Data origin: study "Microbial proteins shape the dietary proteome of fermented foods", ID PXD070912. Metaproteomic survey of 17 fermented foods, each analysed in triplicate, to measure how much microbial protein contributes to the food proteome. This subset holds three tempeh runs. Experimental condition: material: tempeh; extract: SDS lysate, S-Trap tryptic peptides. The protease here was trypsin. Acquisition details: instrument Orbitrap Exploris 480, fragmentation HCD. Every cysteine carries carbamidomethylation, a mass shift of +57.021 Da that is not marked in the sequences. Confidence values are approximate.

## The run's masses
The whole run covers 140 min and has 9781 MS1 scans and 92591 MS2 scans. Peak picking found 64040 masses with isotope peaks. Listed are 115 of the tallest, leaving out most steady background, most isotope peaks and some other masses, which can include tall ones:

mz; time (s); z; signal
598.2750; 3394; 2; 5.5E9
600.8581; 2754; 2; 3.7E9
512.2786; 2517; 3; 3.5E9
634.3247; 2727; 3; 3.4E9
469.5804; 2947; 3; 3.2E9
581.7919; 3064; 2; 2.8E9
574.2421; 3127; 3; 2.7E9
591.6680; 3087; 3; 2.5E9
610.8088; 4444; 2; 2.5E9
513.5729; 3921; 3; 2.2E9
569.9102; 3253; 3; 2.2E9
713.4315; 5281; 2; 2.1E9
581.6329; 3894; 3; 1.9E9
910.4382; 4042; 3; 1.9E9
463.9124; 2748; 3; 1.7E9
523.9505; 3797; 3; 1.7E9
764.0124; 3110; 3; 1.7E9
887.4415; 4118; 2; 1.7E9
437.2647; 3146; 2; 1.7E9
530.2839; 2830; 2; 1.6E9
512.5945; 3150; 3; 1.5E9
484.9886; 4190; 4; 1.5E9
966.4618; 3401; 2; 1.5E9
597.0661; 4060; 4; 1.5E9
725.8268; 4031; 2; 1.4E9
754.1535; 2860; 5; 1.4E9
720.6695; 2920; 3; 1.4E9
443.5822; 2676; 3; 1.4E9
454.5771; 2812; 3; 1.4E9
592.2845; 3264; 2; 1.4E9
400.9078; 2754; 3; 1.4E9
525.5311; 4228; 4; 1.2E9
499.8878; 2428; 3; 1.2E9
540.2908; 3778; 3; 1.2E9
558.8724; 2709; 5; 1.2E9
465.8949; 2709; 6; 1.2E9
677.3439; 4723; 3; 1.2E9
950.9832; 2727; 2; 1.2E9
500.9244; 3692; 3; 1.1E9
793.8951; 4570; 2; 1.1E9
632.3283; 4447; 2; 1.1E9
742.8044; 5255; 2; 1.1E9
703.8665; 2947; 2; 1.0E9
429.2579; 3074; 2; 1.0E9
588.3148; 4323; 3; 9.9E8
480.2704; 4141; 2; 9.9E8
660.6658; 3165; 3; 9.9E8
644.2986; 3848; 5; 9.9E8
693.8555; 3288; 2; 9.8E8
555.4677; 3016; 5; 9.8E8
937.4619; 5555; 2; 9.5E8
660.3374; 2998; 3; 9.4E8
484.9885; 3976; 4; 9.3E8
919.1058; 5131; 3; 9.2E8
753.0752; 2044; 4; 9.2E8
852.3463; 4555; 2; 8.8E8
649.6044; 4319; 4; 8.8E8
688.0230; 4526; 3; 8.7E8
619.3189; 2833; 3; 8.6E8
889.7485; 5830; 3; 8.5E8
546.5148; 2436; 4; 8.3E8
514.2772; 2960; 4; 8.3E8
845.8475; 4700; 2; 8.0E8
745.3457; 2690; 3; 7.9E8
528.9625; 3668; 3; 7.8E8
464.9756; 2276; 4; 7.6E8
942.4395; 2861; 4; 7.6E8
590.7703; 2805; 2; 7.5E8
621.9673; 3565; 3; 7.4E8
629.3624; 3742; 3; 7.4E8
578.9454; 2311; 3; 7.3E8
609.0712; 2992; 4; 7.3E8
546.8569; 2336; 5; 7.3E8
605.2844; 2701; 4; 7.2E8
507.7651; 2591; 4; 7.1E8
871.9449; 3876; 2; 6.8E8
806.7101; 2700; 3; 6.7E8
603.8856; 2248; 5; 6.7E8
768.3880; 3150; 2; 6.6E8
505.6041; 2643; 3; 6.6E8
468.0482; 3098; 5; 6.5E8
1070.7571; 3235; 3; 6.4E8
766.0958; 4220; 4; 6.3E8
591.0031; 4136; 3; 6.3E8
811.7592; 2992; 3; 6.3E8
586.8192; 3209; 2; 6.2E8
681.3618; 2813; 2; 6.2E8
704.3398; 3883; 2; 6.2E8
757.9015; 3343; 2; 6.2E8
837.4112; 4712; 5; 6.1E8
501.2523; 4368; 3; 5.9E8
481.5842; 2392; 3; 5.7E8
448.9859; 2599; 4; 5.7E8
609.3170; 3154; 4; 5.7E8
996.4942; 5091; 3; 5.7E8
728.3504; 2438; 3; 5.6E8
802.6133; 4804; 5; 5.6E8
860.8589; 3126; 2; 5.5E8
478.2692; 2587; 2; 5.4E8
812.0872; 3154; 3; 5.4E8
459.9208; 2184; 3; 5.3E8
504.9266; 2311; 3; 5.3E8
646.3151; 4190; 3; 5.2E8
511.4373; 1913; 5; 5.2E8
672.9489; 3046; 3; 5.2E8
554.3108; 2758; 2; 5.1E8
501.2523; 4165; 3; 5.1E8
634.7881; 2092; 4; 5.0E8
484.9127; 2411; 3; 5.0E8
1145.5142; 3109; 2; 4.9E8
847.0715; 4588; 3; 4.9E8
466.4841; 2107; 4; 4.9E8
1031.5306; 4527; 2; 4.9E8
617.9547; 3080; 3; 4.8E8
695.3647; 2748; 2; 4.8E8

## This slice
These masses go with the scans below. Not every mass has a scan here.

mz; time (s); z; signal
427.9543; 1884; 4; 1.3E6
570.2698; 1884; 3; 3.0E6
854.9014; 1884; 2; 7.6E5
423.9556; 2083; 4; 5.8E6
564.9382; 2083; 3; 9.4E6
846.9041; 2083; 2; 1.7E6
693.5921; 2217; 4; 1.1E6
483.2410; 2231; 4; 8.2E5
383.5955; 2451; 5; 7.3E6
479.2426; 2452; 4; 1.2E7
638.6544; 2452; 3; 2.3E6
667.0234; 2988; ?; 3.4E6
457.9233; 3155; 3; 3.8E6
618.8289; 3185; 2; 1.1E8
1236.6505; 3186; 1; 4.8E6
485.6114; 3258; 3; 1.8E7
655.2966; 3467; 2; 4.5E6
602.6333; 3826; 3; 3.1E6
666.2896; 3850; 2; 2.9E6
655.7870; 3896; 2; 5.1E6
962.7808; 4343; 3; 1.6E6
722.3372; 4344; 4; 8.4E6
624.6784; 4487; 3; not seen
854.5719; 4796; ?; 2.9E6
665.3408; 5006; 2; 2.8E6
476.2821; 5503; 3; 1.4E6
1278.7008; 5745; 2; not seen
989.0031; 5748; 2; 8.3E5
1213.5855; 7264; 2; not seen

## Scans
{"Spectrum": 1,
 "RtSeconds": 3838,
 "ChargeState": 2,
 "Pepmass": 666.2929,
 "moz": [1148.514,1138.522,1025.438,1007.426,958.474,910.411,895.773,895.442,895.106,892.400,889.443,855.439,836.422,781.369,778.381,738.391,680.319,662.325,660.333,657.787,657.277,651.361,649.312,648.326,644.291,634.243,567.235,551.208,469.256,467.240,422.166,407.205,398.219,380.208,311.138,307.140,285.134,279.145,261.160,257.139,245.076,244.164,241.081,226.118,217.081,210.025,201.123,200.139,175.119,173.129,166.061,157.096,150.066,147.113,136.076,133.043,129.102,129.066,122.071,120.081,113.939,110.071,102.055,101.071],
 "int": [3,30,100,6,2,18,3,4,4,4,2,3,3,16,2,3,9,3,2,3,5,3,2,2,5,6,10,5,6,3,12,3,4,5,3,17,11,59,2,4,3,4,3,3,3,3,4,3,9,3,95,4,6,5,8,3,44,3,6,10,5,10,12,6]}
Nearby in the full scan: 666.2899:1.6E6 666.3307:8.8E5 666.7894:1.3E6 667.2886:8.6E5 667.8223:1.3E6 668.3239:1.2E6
Call: none found

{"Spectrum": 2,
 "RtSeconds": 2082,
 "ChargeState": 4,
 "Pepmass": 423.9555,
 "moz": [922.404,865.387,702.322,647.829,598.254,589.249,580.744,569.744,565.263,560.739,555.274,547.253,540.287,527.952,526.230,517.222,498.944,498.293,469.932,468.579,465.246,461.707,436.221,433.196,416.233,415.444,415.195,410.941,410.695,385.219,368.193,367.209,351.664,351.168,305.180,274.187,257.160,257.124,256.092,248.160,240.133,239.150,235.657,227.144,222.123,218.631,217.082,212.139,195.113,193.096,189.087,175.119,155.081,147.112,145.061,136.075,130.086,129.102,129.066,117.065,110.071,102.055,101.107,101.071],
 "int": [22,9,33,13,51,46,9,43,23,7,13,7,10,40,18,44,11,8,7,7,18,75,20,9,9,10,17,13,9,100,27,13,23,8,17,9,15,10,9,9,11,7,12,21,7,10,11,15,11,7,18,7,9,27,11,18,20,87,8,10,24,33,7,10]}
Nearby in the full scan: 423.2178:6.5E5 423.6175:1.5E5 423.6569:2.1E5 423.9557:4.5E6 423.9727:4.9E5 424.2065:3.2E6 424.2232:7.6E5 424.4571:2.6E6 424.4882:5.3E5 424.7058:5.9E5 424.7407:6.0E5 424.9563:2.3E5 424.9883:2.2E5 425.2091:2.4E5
Call: KQQLGSEGYHEMGTK - 0.99
Peaks accounted for: 101.071 imm(Q); 101.107 a1; 102.055 imm(E); 110.071 imm(H); 117.065 internal GS-CO; 129.102 y1-H2O; 130.086 y1-NH3; 136.075 imm(Y); 145.061 internal GS; 147.112 y1; 189.087 internal SE-CO; 217.082 internal SE; 239.150 b2-H2O; 240.133 b2-NH3; 248.160 y2; 257.124 internal QQ; 257.160 b2; 305.180 y3; 351.664 y6++; 367.209 b3-H2O; 368.193 b3-NH3; 385.219 b3; 433.196 y7++; 436.221 y4; 461.707 y8++; 517.222 y9-H2O++; 526.230 y9++; 547.253 y5-H2O; 560.739 y10-H2O++; 565.263 y5; 569.744 y10++; 589.249 y11-H2O++; 598.254 y11++; 702.322 y6; 865.387 y7; 922.404 y8

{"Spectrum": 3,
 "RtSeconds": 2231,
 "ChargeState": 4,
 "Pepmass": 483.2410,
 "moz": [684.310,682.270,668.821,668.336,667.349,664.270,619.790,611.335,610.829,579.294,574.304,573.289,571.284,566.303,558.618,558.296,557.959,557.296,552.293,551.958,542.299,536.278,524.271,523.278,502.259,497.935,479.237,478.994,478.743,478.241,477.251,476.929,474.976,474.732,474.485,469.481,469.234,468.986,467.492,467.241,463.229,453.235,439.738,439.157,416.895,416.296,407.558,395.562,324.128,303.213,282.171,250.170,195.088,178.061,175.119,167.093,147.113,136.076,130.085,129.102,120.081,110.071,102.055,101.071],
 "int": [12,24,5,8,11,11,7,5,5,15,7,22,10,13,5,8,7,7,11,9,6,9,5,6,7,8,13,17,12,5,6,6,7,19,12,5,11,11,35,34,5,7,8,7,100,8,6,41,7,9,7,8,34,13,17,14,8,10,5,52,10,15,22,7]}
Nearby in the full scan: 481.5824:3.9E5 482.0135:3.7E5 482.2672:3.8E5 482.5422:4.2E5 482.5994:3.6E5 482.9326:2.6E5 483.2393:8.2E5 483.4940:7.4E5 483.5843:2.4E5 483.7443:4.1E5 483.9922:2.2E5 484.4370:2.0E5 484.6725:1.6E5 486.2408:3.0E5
Call: GHEDKDARDTLEM[Oxidation]IKR - 0.99
Peaks accounted for: 102.055 imm(E); 110.071 imm(H); 167.093 a2; 175.119 y1; 195.088 b2; 250.170 y4-CH4SO++; 282.171 y4++; 303.213 y2; 324.128 b3; 416.296 y3; 416.895 y10+++; 439.157 b4; 467.241 parent-CH4SO++++; 467.492 parent-CH4SO++++ isotope; 468.986 y15++++; 469.234 y15++++ isotope; 469.481 y15++++ 2nd isotope; 478.743 parent-H2O++++; 478.994 parent-H2O++++ isotope; 497.935 y12+++; 502.259 y8-H2O++; 536.278 y13+++; 579.294 y14+++; 619.790 b11++; 664.270 b6-H2O; 682.270 b6; 684.310 b12++

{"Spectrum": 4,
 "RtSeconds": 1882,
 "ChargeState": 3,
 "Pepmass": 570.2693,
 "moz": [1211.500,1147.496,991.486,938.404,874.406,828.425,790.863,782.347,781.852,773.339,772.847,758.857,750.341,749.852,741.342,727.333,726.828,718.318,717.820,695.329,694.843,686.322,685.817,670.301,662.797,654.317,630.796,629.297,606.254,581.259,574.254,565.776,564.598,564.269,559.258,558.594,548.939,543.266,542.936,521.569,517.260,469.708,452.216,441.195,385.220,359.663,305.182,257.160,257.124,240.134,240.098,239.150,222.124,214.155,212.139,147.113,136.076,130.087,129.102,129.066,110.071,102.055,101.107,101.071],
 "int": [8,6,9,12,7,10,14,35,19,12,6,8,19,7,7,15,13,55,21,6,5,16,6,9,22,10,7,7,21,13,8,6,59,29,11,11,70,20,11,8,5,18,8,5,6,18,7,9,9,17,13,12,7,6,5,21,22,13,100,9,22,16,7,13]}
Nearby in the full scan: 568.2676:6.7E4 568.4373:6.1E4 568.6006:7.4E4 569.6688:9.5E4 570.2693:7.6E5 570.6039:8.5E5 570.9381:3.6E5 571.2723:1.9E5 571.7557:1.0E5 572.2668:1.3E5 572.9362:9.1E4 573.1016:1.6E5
Relative to scan 2, this peptide measures about 15.99 Da heavier. Recurring here: that scan's b2, b3, y1 and y3. Moved by the same mass, divided by the ion's charge: that scan's y4 to 452.216, y5 to 581.259, y6 to 718.318, y6++ to 359.663, y7++ to 441.195.
Call: KQQLGSEGYHEM[Oxidation]GTK - 0.99
Peaks accounted for: 101.071 imm(Q); 101.107 a1; 102.055 imm(E); 110.071 imm(H); 129.102 y1-H2O; 130.087 y1-NH3; 136.076 imm(Y); 147.113 y1; 239.150 b2-H2O; 240.134 b2-NH3; 257.124 internal QQ; 257.160 b2; 305.182 y3; 359.663 y6++; 385.220 b3; 441.195 y7++; 452.216 y4; 469.708 y8++; 517.260 y5-CH4SO; 548.939 parent-CH4SO+++; 564.269 parent-H2O+++; 564.598 parent-NH3+++; 574.254 y11-CH4SO++; 581.259 y5; 606.254 y11++; 629.297 b11++; 630.796 y12-CH4SO++; 654.317 y6-CH4SO; 662.797 y12++; 717.820 y13-H2O++; 718.318 y6; 726.828 y13++; 727.333 y13++ isotope; 758.857 y14-CH4SO++; 772.847 b14-H2O++; 773.339 b14-NH3++; 781.852 b14++; 782.347 y14-NH3++; 790.863 y14++; 828.425 b8; 874.406 y8-CH4SO; 938.404 y8; 991.486 b9; 1147.496 y11-CH4SO; 1211.500 y11

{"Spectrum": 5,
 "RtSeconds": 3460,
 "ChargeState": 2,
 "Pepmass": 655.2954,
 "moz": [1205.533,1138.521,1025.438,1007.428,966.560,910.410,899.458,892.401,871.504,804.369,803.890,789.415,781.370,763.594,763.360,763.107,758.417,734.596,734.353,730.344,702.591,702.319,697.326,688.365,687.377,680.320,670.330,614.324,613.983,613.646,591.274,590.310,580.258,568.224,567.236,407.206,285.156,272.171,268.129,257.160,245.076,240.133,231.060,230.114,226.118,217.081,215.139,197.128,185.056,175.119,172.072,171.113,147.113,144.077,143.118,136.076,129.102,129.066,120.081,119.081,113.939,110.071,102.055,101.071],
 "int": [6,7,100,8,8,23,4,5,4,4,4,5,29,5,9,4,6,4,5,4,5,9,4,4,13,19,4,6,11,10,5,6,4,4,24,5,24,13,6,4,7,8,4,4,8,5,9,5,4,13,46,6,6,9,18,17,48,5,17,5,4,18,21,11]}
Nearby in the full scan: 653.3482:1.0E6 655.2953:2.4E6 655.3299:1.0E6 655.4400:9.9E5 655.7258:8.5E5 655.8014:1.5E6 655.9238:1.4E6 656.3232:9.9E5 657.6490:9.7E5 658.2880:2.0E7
Call: NGIDETICTMR - 0.99
Peaks accounted for: 102.055 imm(E); 143.118 internal GI-CO; 144.077 a2; 171.113 internal GI; 172.072 b2; 175.119 y1; 197.128 internal TI-H2O; 215.139 internal TI; 217.081 internal DE-CO; 245.076 internal DE; 257.160 a3; 268.129 b3-NH3; 285.156 b3; 407.206 y3; 567.236 y4; 680.320 y5; 763.360 y6-H2O; 781.370 y6; 892.401 y7-H2O; 910.410 y7; 1007.428 y8-H2O; 1025.438 y8; 1138.521 y9

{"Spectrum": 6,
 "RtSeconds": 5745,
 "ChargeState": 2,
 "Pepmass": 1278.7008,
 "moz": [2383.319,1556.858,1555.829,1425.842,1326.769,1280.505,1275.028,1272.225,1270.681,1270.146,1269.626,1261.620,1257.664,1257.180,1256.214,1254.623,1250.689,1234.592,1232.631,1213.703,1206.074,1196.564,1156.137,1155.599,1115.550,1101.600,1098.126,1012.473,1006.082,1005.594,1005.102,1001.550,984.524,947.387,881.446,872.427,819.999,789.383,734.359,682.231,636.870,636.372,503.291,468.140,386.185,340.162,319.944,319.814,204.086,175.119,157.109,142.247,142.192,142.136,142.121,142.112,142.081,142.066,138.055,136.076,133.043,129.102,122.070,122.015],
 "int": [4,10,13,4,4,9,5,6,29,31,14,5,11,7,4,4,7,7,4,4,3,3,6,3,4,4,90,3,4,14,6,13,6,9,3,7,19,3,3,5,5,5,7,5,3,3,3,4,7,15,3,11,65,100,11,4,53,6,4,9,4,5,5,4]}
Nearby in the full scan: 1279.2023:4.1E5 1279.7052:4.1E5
Call: VFDGELQEGRVLIVPQNFVVAAR - 0.90
Peaks accounted for: 157.109 y1-H2O; 175.119 y1; 340.162 internal PQN; 789.383 b7; 819.999 y15++; 984.524 y9-NH3; 1001.550 y9; 1005.102 y18++; 1098.126 y20++; 1156.137 b21++; 1213.703 y11; 1326.769 y12; 1425.842 y13; 1555.829 b14

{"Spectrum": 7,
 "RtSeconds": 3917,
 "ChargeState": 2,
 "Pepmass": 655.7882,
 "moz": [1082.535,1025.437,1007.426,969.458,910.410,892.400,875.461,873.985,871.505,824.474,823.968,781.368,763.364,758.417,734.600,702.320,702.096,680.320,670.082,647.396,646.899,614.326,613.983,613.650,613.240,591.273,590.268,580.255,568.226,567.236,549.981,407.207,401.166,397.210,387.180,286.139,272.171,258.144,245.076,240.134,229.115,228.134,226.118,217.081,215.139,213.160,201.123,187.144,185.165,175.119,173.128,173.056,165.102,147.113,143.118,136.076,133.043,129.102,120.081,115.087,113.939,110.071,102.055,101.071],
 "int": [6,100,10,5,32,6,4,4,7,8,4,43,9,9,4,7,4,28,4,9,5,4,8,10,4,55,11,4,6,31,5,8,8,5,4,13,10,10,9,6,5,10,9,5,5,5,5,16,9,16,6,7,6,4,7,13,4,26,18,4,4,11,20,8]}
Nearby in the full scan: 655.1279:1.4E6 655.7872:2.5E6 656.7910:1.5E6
Compared with scan 5, the neutral mass is about 0.99 Da heavier. The peaks in common include that scan's y1, y3, y4, y5, y6, y7 and y8. Moved by the same mass: scan 5's b2 to 173.056, b3 to 286.139.
Call: N[Deamidated]GIDETICTMR - 0.98
Peaks accounted for: 102.055 imm(E); 133.043 imm(C(cam)); 173.056 b2; 175.119 y1; 187.144 internal TI-CO; 215.139 internal TI; 217.081 internal DE-CO; 245.076 internal DE; 258.144 a3; 286.139 b3; 401.166 b4; 407.207 y3; 567.236 y4; 613.240 b6-H2O; 680.320 y5; 763.364 y6-H2O; 781.368 y6; 892.400 y7-H2O; 910.410 y7; 1007.426 y8-H2O; 1025.437 y8

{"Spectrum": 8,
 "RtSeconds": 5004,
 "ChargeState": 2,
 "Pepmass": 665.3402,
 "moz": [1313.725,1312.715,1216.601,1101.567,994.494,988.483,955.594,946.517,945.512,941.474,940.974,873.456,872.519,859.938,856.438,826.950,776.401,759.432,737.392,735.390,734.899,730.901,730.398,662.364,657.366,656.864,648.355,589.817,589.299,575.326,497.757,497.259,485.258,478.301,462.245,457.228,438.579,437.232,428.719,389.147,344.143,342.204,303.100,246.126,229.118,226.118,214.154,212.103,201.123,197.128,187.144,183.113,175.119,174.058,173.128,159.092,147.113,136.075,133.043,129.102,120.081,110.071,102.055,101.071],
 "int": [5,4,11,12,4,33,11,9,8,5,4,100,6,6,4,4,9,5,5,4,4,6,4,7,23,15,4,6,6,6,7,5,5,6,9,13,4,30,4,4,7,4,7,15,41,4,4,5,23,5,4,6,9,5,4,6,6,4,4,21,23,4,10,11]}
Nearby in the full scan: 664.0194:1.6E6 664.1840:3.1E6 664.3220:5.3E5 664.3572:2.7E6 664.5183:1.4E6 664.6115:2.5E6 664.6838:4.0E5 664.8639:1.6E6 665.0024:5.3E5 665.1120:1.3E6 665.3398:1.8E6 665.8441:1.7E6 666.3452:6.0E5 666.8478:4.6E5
Call: LDIDPNSITWR - 0.99
Peaks accounted for: 159.092 imm(W); 175.119 y1; 201.123 a2; 212.103 internal PN; 229.118 b2; 342.204 b3; 344.143 internal DID; 428.719 y7-NH3++; 437.232 y7++; 457.228 b4; 462.245 y3; 575.326 y4; 662.364 y5; 776.401 y6; 856.438 y7-NH3; 873.456 y7; 988.483 y8; 1101.567 y9; 1216.601 y10

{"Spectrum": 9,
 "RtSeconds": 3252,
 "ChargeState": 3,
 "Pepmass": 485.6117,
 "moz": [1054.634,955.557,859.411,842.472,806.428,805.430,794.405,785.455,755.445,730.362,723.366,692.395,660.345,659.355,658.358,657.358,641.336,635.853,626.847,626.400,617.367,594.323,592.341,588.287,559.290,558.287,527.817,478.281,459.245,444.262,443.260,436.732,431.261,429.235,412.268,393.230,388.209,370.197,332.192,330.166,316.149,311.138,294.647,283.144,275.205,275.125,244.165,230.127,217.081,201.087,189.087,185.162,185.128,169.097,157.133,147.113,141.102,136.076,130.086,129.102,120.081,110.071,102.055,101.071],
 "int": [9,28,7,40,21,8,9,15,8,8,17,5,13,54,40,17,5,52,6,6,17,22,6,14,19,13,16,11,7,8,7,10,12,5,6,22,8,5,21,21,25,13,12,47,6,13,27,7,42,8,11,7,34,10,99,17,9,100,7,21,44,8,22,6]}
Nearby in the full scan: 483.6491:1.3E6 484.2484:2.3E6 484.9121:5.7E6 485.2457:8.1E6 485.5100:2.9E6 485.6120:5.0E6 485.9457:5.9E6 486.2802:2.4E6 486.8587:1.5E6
Call: ALSEVISETLHKK - 0.99
Peaks accounted for: 102.055 imm(E); 110.071 imm(H); 129.102 y1-H2O; 130.086 y1-NH3; 147.113 y1; 157.133 a2; 185.128 b2; 244.165 a3; 275.205 y2; 316.149 internal SEV; 330.166 internal LSE; 412.268 y3; 429.235 internal LSEV; 478.281 y8++; 527.817 y9++; 592.341 y10++; 626.400 y5; 626.847 y11-H2O++; 635.853 y11++; 692.395 y12++; 755.445 y6; 842.472 y7; 955.557 y8; 1054.634 y9
Probably mixed in: HHLAEAAEYVGQK (3+, m/z 484.91): 275.125 b2; 332.192 y3; 388.209 b3; 431.261 y4; 459.245 b4; 588.287 b5; 594.323 y5; 723.366 y6; 730.362 b7; 794.405 y7; 859.411 b8

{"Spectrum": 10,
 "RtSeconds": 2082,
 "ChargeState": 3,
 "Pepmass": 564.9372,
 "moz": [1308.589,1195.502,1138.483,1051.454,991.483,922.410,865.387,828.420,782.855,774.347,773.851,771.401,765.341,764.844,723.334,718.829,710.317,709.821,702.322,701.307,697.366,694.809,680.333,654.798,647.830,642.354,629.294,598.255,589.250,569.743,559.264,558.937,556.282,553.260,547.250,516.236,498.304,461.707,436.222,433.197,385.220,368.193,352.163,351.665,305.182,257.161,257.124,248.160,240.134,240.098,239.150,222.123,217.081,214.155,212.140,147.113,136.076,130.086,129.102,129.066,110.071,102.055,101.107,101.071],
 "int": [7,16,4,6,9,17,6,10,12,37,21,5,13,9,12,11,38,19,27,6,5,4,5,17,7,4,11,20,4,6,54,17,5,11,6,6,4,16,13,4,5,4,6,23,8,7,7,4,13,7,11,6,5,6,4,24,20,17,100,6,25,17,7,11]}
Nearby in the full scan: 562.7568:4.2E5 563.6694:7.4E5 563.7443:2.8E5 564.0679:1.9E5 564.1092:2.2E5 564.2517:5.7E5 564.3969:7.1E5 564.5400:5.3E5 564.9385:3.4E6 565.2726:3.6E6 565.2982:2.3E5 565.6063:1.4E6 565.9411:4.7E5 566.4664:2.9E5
The same neutral mass as scan 2, in a different charge state and at about the same time. Recurring here: that scan's y6, y6++, y7, y7++, y8, y8++, y10++ and y11++.
Call: KQQLGSEGYHEMGTK - 0.99
Peaks accounted for: 101.071 imm(Q); 101.107 a1; 102.055 imm(E); 110.071 imm(H); 129.102 y1-H2O; 130.086 y1-NH3; 136.076 imm(Y); 147.113 y1; 217.081 internal SE; 239.150 b2-H2O; 240.134 b2-NH3; 248.160 y2; 257.124 internal QQ; 257.161 b2; 305.182 y3; 351.665 y6++; 368.193 b3-NH3; 385.220 b3; 433.197 y7++; 436.222 y4; 461.707 y8++; 498.304 b4; 547.250 y5-H2O; 558.937 parent-H2O+++; 559.264 parent-NH3+++; 569.743 y10++; 589.250 y11-H2O++; 598.255 y11++; 629.294 b11++; 642.354 b6; 654.798 y12++; 702.322 y6; 709.821 y13-H2O++; 710.317 y13-NH3++; 718.829 y13++; 723.334 b13++; 764.844 b14-H2O++; 765.341 b14-NH3++; 771.401 b7; 773.851 b14++; 774.347 y14-NH3++; 782.855 y14++; 828.420 b8; 865.387 y7; 922.410 y8; 991.483 b9; 1051.454 y9; 1138.483 y10; 1195.502 y11; 1308.589 y12

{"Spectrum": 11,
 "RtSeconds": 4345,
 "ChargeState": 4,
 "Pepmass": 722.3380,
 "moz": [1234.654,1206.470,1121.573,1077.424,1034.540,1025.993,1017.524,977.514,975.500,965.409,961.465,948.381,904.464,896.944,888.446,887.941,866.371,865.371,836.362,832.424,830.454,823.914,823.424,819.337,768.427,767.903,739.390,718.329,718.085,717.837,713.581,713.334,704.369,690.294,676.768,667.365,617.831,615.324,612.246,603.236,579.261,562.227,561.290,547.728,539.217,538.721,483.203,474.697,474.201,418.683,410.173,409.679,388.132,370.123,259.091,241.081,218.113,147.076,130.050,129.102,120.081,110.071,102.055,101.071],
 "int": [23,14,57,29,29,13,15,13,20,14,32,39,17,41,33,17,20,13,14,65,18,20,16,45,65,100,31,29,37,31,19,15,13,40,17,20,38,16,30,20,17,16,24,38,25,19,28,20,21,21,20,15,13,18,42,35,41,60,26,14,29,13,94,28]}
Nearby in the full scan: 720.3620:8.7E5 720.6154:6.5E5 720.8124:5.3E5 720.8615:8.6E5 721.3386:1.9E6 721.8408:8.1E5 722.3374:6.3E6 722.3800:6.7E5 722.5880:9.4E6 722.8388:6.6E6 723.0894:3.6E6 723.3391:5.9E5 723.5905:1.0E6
Call: QGQHQQEEEEEGGSVLSGFSKHFLAQ - 0.99
Peaks accounted for: 101.071 a1; 102.055 imm(E); 110.071 imm(H); 120.081 imm(F); 130.050 y1-NH3; 147.076 y1; 218.113 y2; 241.081 internal EE-H2O; 259.091 internal EE; 370.123 internal EEE-H2O; 388.132 internal EEE; 409.679 b7-H2O++; 410.173 b7-NH3++; 418.683 b7++; 474.201 b8-H2O++; 474.697 b8-NH3++; 483.203 b8++; 538.721 b9-H2O++; 539.217 b9-NH3++; 547.728 b9++; 561.290 y10++; 579.261 b5; 603.236 b10-H2O++; 612.246 b10++; 615.324 y5; 617.831 y11++; 667.365 y12++; 676.768 b11++; 690.294 b6-NH3; 717.837 parent-H2O++++; 718.085 parent-NH3++++; 739.390 y14++; 767.903 y15++; 819.337 b7-NH3; 823.424 y16-H2O++; 823.914 y16-NH3++; 830.454 y7; 832.424 y16++; 836.362 b7; 887.941 y17-H2O++; 888.446 y17-H2O++ isotope; 896.944 y17++; 948.381 b8-NH3; 961.465 y18++; 965.409 b8; 977.514 y8; 1025.993 y19++; 1034.540 y9; 1077.424 b9-NH3; 1121.573 y10; 1206.470 b10-NH3; 1234.654 y11

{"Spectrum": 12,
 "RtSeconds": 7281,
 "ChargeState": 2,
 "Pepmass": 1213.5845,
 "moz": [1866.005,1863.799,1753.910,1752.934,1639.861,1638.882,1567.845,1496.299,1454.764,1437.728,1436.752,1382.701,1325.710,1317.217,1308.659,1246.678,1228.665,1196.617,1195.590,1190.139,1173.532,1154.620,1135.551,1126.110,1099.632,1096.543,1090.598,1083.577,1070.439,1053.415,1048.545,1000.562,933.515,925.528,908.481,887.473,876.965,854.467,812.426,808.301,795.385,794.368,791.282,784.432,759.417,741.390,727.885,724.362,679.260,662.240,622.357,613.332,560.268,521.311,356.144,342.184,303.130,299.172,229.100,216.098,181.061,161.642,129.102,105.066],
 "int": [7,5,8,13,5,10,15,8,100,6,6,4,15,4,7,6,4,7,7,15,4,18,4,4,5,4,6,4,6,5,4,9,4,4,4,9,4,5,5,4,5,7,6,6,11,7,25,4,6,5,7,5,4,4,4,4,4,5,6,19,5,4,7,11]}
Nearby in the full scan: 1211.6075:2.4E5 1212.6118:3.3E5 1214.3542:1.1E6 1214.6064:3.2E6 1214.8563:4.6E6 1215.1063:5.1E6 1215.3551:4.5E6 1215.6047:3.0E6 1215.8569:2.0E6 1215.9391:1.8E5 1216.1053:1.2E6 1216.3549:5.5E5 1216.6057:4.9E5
Call: none found

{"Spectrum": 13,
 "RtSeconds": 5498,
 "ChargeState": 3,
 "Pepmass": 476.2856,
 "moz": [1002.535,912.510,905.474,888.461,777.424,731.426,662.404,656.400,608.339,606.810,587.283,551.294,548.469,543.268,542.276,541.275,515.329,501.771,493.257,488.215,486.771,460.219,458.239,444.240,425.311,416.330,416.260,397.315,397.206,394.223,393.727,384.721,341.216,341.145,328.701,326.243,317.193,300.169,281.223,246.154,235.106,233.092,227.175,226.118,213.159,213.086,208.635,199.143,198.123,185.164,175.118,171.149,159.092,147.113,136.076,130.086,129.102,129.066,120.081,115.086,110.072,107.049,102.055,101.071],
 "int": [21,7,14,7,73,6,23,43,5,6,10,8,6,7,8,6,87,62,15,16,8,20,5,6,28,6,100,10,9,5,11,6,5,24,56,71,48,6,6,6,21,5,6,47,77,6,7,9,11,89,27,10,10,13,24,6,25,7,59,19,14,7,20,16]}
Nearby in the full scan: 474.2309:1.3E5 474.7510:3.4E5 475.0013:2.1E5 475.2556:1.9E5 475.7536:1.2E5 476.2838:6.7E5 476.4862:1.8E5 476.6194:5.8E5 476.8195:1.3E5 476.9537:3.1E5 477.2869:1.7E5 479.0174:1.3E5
Call: VLIVPQN[Deamidated]FVVAAR - 0.98
Peaks accounted for: 101.071 imm(Q); 120.081 imm(F); 171.149 internal VV-CO; 175.118 y1; 185.164 a2; 198.123 internal PQ-CO; 199.143 internal VV; 208.635 y4++; 213.159 b2; 226.118 internal PQ; 227.175 internal LI; 246.154 y2; 300.169 y3-NH3; 317.193 y3; 326.243 b3; 341.145 internal PQN[Deamidated]; 341.216 internal VVAA; 397.315 a4; 416.260 y4; 425.311 b4; 488.215 internal PQN[Deamidated]F; 493.257 y9-NH3++; 501.771 y9++; 515.329 y5; 587.283 internal PQN[Deamidated]FV; 777.424 y7; 888.461 y8-NH3; 905.474 y8; 912.510 b8; 1002.535 y9

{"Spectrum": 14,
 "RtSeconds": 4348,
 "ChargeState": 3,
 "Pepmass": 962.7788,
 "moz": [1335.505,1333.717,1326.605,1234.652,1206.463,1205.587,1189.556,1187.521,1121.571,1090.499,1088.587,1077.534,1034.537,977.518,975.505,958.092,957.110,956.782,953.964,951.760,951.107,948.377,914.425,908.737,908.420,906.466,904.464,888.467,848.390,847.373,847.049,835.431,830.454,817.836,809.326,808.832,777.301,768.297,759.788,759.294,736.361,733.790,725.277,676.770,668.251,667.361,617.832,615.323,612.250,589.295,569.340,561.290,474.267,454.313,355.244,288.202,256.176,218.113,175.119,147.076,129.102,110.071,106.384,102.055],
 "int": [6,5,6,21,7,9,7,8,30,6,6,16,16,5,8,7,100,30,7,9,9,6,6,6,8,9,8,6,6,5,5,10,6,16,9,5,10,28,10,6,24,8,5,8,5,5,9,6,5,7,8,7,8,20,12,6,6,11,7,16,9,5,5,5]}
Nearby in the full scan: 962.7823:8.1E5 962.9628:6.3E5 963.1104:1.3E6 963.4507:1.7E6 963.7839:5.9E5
Same neutral mass as scan 11, at another charge and at about the same time. Recurring here: scan 11's y7, y8, y9, y10, y10++, y11, y11++ and y12++.
Call: QGQHQQEEEEEGGSVLSGFSKHFLAQ - 0.99
Peaks accounted for: 102.055 imm(E); 110.071 imm(H); 147.076 y1; 218.113 y2; 561.290 y10++; 612.250 b10++; 615.323 y5; 617.832 y11++; 667.361 y12++; 668.251 b11-NH3++; 676.770 b11++; 725.277 b13-NH3++; 733.790 b13++; 768.297 b14-H2O++; 777.301 b14++; 817.836 b15-H2O++; 830.454 y7; 948.377 b8-NH3; 956.782 parent-H2O+++; 957.110 parent-NH3+++; 977.518 y8; 1034.537 y9; 1090.499 y20++; 1121.571 y10; 1206.463 b10-NH3; 1234.652 y11; 1326.605 b24-NH3++; 1333.717 y12; 1335.505 b11-NH3

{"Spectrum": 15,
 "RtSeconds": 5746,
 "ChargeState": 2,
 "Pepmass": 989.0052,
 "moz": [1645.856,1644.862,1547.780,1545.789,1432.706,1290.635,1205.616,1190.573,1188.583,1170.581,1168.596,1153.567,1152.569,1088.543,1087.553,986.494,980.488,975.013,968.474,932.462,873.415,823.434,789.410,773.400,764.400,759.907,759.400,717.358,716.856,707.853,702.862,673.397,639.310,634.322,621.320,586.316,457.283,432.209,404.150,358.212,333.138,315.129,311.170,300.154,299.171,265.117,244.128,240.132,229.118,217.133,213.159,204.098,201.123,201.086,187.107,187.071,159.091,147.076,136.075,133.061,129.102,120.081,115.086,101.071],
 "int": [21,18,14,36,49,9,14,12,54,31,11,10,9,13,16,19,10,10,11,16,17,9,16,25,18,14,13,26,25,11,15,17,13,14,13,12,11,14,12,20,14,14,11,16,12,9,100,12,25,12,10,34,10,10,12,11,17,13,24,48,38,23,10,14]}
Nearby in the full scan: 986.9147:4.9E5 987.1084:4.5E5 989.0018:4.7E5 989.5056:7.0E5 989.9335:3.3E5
Call: YTIGSVDHITTPFIVEAN - 0.99
Peaks accounted for: 120.081 imm(F); 133.061 y1; 136.075 imm(Y); 187.071 y2-NH3; 187.107 internal SV; 201.086 internal EA; 201.123 internal VE-CO; 204.098 y2; 213.159 internal IV; 229.118 internal VE; 244.128 internal GSV; 265.117 b2; 300.154 internal TTP; 315.129 y3-H2O; 333.138 y3; 358.212 internal PFI; 432.209 y4; 457.283 internal PFIV; 621.320 b6; 634.322 b12-H2O++; 707.853 b13-H2O++; 716.856 b13++; 717.358 b13++ isotope; 764.400 b14-H2O++; 773.400 b14++; 789.410 y7; 873.415 b8; 968.474 b9-H2O; 980.488 parent-NH3++; 986.494 b9; 1087.553 b10; 1170.581 b11-H2O; 1188.583 b11; 1432.706 b13; 1545.789 b14; 1644.862 b15; 1645.856 b15 isotope

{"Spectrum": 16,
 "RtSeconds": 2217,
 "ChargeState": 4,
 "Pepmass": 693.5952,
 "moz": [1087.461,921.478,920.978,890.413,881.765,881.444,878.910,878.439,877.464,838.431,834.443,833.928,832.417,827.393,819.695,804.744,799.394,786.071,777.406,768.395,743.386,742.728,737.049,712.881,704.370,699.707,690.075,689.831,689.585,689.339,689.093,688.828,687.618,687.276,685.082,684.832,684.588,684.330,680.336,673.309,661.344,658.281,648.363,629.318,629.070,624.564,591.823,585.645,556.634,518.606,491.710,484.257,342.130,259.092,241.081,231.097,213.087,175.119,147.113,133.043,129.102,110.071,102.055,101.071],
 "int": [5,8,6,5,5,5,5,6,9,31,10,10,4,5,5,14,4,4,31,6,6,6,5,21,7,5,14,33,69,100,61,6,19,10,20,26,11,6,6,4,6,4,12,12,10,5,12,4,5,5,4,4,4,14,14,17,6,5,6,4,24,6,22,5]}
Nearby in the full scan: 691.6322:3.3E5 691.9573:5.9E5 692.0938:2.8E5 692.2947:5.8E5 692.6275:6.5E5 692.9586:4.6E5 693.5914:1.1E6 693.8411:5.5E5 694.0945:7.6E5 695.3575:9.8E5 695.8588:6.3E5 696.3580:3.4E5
Call: EETGEEKQSSLEEISKHRAEAQQK - 0.90
Peaks accounted for: 101.071 imm(Q); 102.055 a1; 110.071 imm(H); 129.102 y1-H2O; 147.113 y1; 231.097 a2; 241.081 b2-H2O; 259.092 b2; 342.130 b3-H2O; 484.257 y8++; 518.606 y13+++; 591.823 y10++; 629.070 y22++++; 629.318 y22++++ isotope; 648.363 y11++; 689.093 parent-H2O++++; 689.339 parent-NH3++++; 689.585 parent-NH3++++ isotope; 689.831 parent-NH3++++ 2nd isotope; 699.707 y18+++; 704.370 y12-NH3++; 712.881 y12++; 742.728 y19+++; 768.395 y13-H2O++; 777.406 y13++; 804.744 y21+++; 838.431 y22+++; 877.464 y15++; 881.444 y23+++; 920.978 y16++; 921.478 y16++ isotope; 1087.461 b10-H2O

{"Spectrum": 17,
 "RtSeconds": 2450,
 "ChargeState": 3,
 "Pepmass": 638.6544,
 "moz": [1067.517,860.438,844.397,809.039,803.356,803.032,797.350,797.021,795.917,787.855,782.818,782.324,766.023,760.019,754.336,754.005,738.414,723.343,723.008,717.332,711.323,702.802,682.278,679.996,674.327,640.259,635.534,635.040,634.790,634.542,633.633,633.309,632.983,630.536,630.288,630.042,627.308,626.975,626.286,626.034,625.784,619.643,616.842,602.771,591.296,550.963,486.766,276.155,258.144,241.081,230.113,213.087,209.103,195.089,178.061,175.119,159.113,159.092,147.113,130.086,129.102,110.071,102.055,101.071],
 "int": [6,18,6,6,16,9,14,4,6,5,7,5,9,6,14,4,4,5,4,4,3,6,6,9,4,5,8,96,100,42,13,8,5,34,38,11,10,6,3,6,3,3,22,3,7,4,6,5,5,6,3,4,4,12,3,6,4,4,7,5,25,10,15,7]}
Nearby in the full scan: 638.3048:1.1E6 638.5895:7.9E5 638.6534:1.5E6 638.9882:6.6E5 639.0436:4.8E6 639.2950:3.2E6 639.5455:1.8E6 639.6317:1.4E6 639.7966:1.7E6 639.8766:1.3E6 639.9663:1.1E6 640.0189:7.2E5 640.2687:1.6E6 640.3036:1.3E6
Compared with scan 3, this peptide measures about 15.99 Da lighter. Shared peaks include scan 3's b2, b6 and y1.
Call: GHEDKDARDTLEMIKR - 0.90
Peaks accounted for: 102.055 imm(E); 110.071 imm(H); 175.119 y1; 195.089 b2; 616.842 y10++; 632.983 parent-NH3+++; 682.278 b6; 795.917 y13++; 860.438 y14++

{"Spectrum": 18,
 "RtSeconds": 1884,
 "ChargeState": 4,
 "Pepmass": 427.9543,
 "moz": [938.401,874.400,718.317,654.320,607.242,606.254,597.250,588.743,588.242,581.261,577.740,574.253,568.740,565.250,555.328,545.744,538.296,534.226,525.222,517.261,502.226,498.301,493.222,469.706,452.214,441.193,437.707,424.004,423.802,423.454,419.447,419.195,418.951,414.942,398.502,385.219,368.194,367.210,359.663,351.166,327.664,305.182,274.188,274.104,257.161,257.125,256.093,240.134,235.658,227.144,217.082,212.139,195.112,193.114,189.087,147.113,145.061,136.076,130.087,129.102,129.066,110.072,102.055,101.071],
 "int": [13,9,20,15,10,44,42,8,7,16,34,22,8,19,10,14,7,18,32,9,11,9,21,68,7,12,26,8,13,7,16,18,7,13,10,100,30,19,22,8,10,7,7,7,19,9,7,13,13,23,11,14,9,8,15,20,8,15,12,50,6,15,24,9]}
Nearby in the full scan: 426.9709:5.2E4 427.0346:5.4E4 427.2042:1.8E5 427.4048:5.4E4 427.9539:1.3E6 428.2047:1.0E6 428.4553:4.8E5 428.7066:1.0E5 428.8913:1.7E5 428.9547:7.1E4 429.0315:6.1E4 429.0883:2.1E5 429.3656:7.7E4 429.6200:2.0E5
Same neutral mass as scan 4, at another charge and at about the same time. Recurring here: that scan's y4, y5, y6, y6++, y7++, y8, y8++ and y11++.
Call: KQQLGSEGYHEM[Oxidation]GTK - 0.99
Peaks accounted for: 101.071 imm(Q); 102.055 imm(E); 110.072 imm(H); 129.102 y1-H2O; 130.087 y1-NH3; 136.076 imm(Y); 145.061 internal GS; 147.113 y1; 189.087 internal SE-CO; 193.114 b3++; 217.082 internal SE; 240.134 b2-NH3; 256.093 internal GSE-H2O; 257.125 internal QQ; 257.161 b2; 274.104 internal GSE; 305.182 y3; 327.664 y6-CH4SO++; 359.663 y6++; 367.210 b3-H2O; 368.194 b3-NH3; 385.219 b3; 423.454 parent-H2O++++; 437.707 y8-CH4SO++; 441.193 y7++; 452.214 y4; 469.706 y8++; 498.301 b4; 502.226 y9-CH4SO++; 517.261 y5-CH4SO; 525.222 y9-H2O++; 534.226 y9++; 538.296 b5-NH3; 545.744 y10-CH4SO++; 555.328 b5; 568.740 y10-H2O++; 574.253 y11-CH4SO++; 577.740 y10++; 581.261 y5; 597.250 y11-H2O++; 606.254 y11++; 654.320 y6-CH4SO; 718.317 y6; 874.400 y8-CH4SO; 938.401 y8

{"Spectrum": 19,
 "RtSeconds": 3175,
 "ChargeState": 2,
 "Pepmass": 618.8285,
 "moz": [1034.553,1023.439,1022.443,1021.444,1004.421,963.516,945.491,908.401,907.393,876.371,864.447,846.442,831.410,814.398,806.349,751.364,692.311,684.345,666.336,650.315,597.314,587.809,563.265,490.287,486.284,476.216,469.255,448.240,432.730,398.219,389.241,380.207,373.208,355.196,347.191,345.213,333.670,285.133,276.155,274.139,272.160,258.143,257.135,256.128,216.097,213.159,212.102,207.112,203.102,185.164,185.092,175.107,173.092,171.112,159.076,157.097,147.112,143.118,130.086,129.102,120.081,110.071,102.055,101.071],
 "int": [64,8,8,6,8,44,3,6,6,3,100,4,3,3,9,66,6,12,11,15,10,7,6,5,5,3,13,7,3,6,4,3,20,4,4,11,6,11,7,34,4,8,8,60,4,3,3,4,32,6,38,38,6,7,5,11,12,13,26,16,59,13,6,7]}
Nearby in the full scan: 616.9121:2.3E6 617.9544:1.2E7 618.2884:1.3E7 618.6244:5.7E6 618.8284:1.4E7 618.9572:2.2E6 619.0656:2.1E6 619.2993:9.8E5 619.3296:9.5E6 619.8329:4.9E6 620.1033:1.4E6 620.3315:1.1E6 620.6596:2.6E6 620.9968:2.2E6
Call: TTAVITCTLEK - 0.99
Peaks accounted for: 102.055 imm(E); 129.102 y1-H2O; 130.086 y1-NH3; 143.118 internal AV-CO; 147.112 y1; 171.112 internal AV; 173.092 internal TA; 175.107 a2; 185.092 b2-H2O; 185.164 internal VI-CO; 203.102 b2; 213.159 internal VI; 256.128 b3-H2O; 258.143 y2-H2O; 272.160 internal TAV; 274.139 b3; 276.155 y2; 345.213 a4; 355.196 b4-H2O; 373.208 b4; 389.241 y3; 432.730 y7++; 476.216 internal ITCT; 490.287 y4; 650.315 y5; 751.364 y6; 846.442 y7-H2O; 864.447 y7; 963.516 y8; 1034.553 y9
Probably mixed in: HFLAQSFNTNEDTAEK (3+, m/z 617.95): 285.133 b2; 347.191 y3; 398.219 b3; 448.240 y4; 469.255 b4; 563.265 y5; 597.314 b5; 684.345 b6; 692.311 y6; 806.349 y7; 831.410 b7; 907.393 y8; 1021.444 y9

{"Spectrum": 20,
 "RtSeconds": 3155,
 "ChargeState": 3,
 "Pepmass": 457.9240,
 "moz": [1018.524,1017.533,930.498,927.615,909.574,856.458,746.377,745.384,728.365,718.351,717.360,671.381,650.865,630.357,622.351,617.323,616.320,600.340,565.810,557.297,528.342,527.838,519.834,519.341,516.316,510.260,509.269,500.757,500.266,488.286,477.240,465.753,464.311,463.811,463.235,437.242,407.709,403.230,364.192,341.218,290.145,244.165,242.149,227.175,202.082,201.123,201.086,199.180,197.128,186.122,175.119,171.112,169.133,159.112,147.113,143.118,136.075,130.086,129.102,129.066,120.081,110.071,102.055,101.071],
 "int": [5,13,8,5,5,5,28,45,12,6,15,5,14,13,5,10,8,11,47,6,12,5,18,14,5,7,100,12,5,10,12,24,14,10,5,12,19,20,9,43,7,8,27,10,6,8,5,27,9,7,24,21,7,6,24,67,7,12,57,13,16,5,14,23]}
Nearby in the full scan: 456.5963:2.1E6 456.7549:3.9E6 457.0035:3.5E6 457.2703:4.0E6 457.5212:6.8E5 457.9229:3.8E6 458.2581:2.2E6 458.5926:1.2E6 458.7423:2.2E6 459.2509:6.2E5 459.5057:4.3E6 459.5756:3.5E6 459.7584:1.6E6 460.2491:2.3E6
Call: AGLISGKDNIIDR - 0.99
Peaks accounted for: 101.071 a2; 129.066 b2; 143.118 internal GL-CO; 171.112 internal GL; 175.119 y1; 186.122 internal GK; 199.180 internal LI-CO; 201.123 internal IS; 227.175 internal LI; 242.149 b3; 290.145 y2; 341.218 internal NII; 364.192 y6-H2O++; 403.230 y3; 437.242 y7++; 465.753 y8++; 500.266 y9-H2O++; 500.757 y9-NH3++; 509.269 y9++; 516.316 y4; 557.297 y10-NH3++; 565.810 y10++; 622.351 y11++; 630.357 y5; 650.865 y12++; 728.365 y6-NH3; 745.384 y6; 856.458 b9; 930.498 y8; 1017.533 y9

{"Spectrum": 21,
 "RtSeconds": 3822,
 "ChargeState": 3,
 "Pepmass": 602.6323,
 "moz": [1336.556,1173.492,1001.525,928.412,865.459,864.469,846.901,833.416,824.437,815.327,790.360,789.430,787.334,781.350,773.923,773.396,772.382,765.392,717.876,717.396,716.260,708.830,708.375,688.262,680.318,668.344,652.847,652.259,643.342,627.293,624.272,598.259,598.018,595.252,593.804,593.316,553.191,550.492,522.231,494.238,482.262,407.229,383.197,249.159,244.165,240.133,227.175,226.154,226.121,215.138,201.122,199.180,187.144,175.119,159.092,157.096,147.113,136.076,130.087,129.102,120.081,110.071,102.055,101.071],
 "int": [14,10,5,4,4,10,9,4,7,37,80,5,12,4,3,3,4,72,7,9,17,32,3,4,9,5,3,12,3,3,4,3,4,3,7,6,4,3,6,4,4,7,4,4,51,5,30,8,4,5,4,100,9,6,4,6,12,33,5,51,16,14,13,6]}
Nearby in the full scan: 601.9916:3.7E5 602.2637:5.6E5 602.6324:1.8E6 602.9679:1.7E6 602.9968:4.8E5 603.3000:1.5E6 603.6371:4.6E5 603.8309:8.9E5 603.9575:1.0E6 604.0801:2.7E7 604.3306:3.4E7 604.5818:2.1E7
Call: IIYGGGDEHVPGGFYPK - 0.99
Peaks accounted for: 102.055 imm(E); 110.071 imm(H); 120.081 imm(F); 129.102 y1-H2O; 130.087 y1-NH3; 136.076 imm(Y); 147.113 y1; 199.180 a2; 226.154 y2-H2O; 227.175 b2; 244.165 y2; 383.197 y7++; 407.229 y3; 522.231 internal PGGFY; 668.344 y6; 680.318 y13++; 708.830 y14++; 765.392 y7; 781.350 y15-H2O++; 790.360 y15++; 846.901 y16++; 1001.525 y9

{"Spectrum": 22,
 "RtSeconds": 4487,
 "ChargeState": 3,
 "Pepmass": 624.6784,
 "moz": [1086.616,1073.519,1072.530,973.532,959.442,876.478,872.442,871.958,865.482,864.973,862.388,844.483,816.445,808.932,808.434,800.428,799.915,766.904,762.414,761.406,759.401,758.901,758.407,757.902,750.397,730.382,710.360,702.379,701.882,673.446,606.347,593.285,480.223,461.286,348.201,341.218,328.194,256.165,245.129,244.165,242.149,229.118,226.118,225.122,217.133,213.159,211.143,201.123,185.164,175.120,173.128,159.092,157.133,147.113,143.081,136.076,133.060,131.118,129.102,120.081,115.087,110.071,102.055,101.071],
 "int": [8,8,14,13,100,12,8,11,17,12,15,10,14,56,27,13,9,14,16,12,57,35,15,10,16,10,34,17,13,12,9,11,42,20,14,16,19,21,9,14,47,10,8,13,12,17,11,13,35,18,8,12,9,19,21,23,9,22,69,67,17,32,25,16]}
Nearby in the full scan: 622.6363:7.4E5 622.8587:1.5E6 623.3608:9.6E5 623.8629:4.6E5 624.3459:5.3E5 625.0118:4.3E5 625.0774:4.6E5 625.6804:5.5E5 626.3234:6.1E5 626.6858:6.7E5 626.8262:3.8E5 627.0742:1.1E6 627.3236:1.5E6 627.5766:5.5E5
Call: AAIVNSQTLEEVARLEK with an M+1 precursor - 0.85
Peaks accounted for: 101.071 imm(Q); 102.055 imm(E); 115.087 a2; 129.102 y1-H2O; 143.081 b2; 147.113 y1; 256.165 b3; 701.882 y12++; 702.379 y12++ isotope; 750.397 y13-NH3++; 758.901 y13++; 759.401 y13++ isotope; 799.915 y14-NH3++; 808.434 y14++; 808.932 y14++ isotope; 844.483 y7; 864.973 y15++; 973.532 y8; 1086.616 y9

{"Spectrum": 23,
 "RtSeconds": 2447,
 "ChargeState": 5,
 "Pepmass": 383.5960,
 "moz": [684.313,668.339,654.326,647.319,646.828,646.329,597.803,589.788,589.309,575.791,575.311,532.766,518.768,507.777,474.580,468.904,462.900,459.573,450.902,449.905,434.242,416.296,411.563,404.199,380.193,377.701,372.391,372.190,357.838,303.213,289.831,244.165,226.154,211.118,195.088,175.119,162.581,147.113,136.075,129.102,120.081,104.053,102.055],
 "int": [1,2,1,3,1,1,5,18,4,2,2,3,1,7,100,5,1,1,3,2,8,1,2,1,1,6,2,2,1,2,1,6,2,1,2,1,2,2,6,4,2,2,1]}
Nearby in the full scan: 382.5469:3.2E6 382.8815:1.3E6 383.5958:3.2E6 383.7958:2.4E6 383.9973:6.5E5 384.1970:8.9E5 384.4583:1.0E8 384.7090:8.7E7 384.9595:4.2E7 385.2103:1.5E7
Relative to scan 3, this peptide measures about 15.99 Da lighter. The peaks in common include scan 3's b2, b12++, y1, y2 and y3. Moved by the same mass, divided by the ion's charge: scan 3's y10+++ to 411.563.
Call: GHEDKDARDTLEMIKR - 0.90
Peaks accounted for: 102.055 imm(E); 104.053 imm(M); 175.119 y1; 195.088 b2; 303.213 y2; 372.190 y15^5; 372.391 y15^5 isotope; 380.193 parent-NH3^5; 411.563 y10+++; 416.296 y3; 449.905 y11+++; 684.313 b12++

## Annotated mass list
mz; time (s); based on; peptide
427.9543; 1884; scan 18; KQQLGSEGYHEM[Oxidation]GTK
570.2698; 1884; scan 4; KQQLGSEGYHEM[Oxidation]GTK
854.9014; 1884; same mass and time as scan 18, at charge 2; KQQLGSEGYHEM[Oxidation]GTK
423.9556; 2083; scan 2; KQQLGSEGYHEMGTK
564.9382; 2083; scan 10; KQQLGSEGYHEMGTK
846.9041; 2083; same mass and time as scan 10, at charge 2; KQQLGSEGYHEMGTK
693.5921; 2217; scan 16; EETGEEKQSSLEEISKHRAEAQQK
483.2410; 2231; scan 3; GHEDKDARDTLEM[Oxidation]IKR
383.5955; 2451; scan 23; GHEDKDARDTLEMIKR
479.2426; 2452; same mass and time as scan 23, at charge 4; GHEDKDARDTLEMIKR
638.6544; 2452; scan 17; GHEDKDARDTLEMIKR
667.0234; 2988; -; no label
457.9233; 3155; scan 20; AGLISGKDNIIDR
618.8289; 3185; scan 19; TTAVITCTLEK
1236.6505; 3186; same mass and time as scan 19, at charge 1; TTAVITCTLEK
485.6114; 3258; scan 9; ALSEVISETLHKK
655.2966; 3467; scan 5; NGIDETICTMR
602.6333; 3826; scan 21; IIYGGGDEHVPGGFYPK
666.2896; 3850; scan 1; no label
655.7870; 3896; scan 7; N[Deamidated]GIDETICTMR
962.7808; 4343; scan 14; QGQHQQEEEEEGGSVLSGFSKHFLAQ
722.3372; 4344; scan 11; QGQHQQEEEEEGGSVLSGFSKHFLAQ
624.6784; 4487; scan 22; AAIVNSQTLEEVARLEK with an M+1 precursor
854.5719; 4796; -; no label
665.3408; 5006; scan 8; LDIDPNSITWR
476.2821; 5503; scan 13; VLIVPQN[Deamidated]FVVAAR
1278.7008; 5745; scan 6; VFDGELQEGRVLIVPQNFVVAAR
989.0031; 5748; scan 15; YTIGSVDHITTPFIVEAN
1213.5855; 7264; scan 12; no label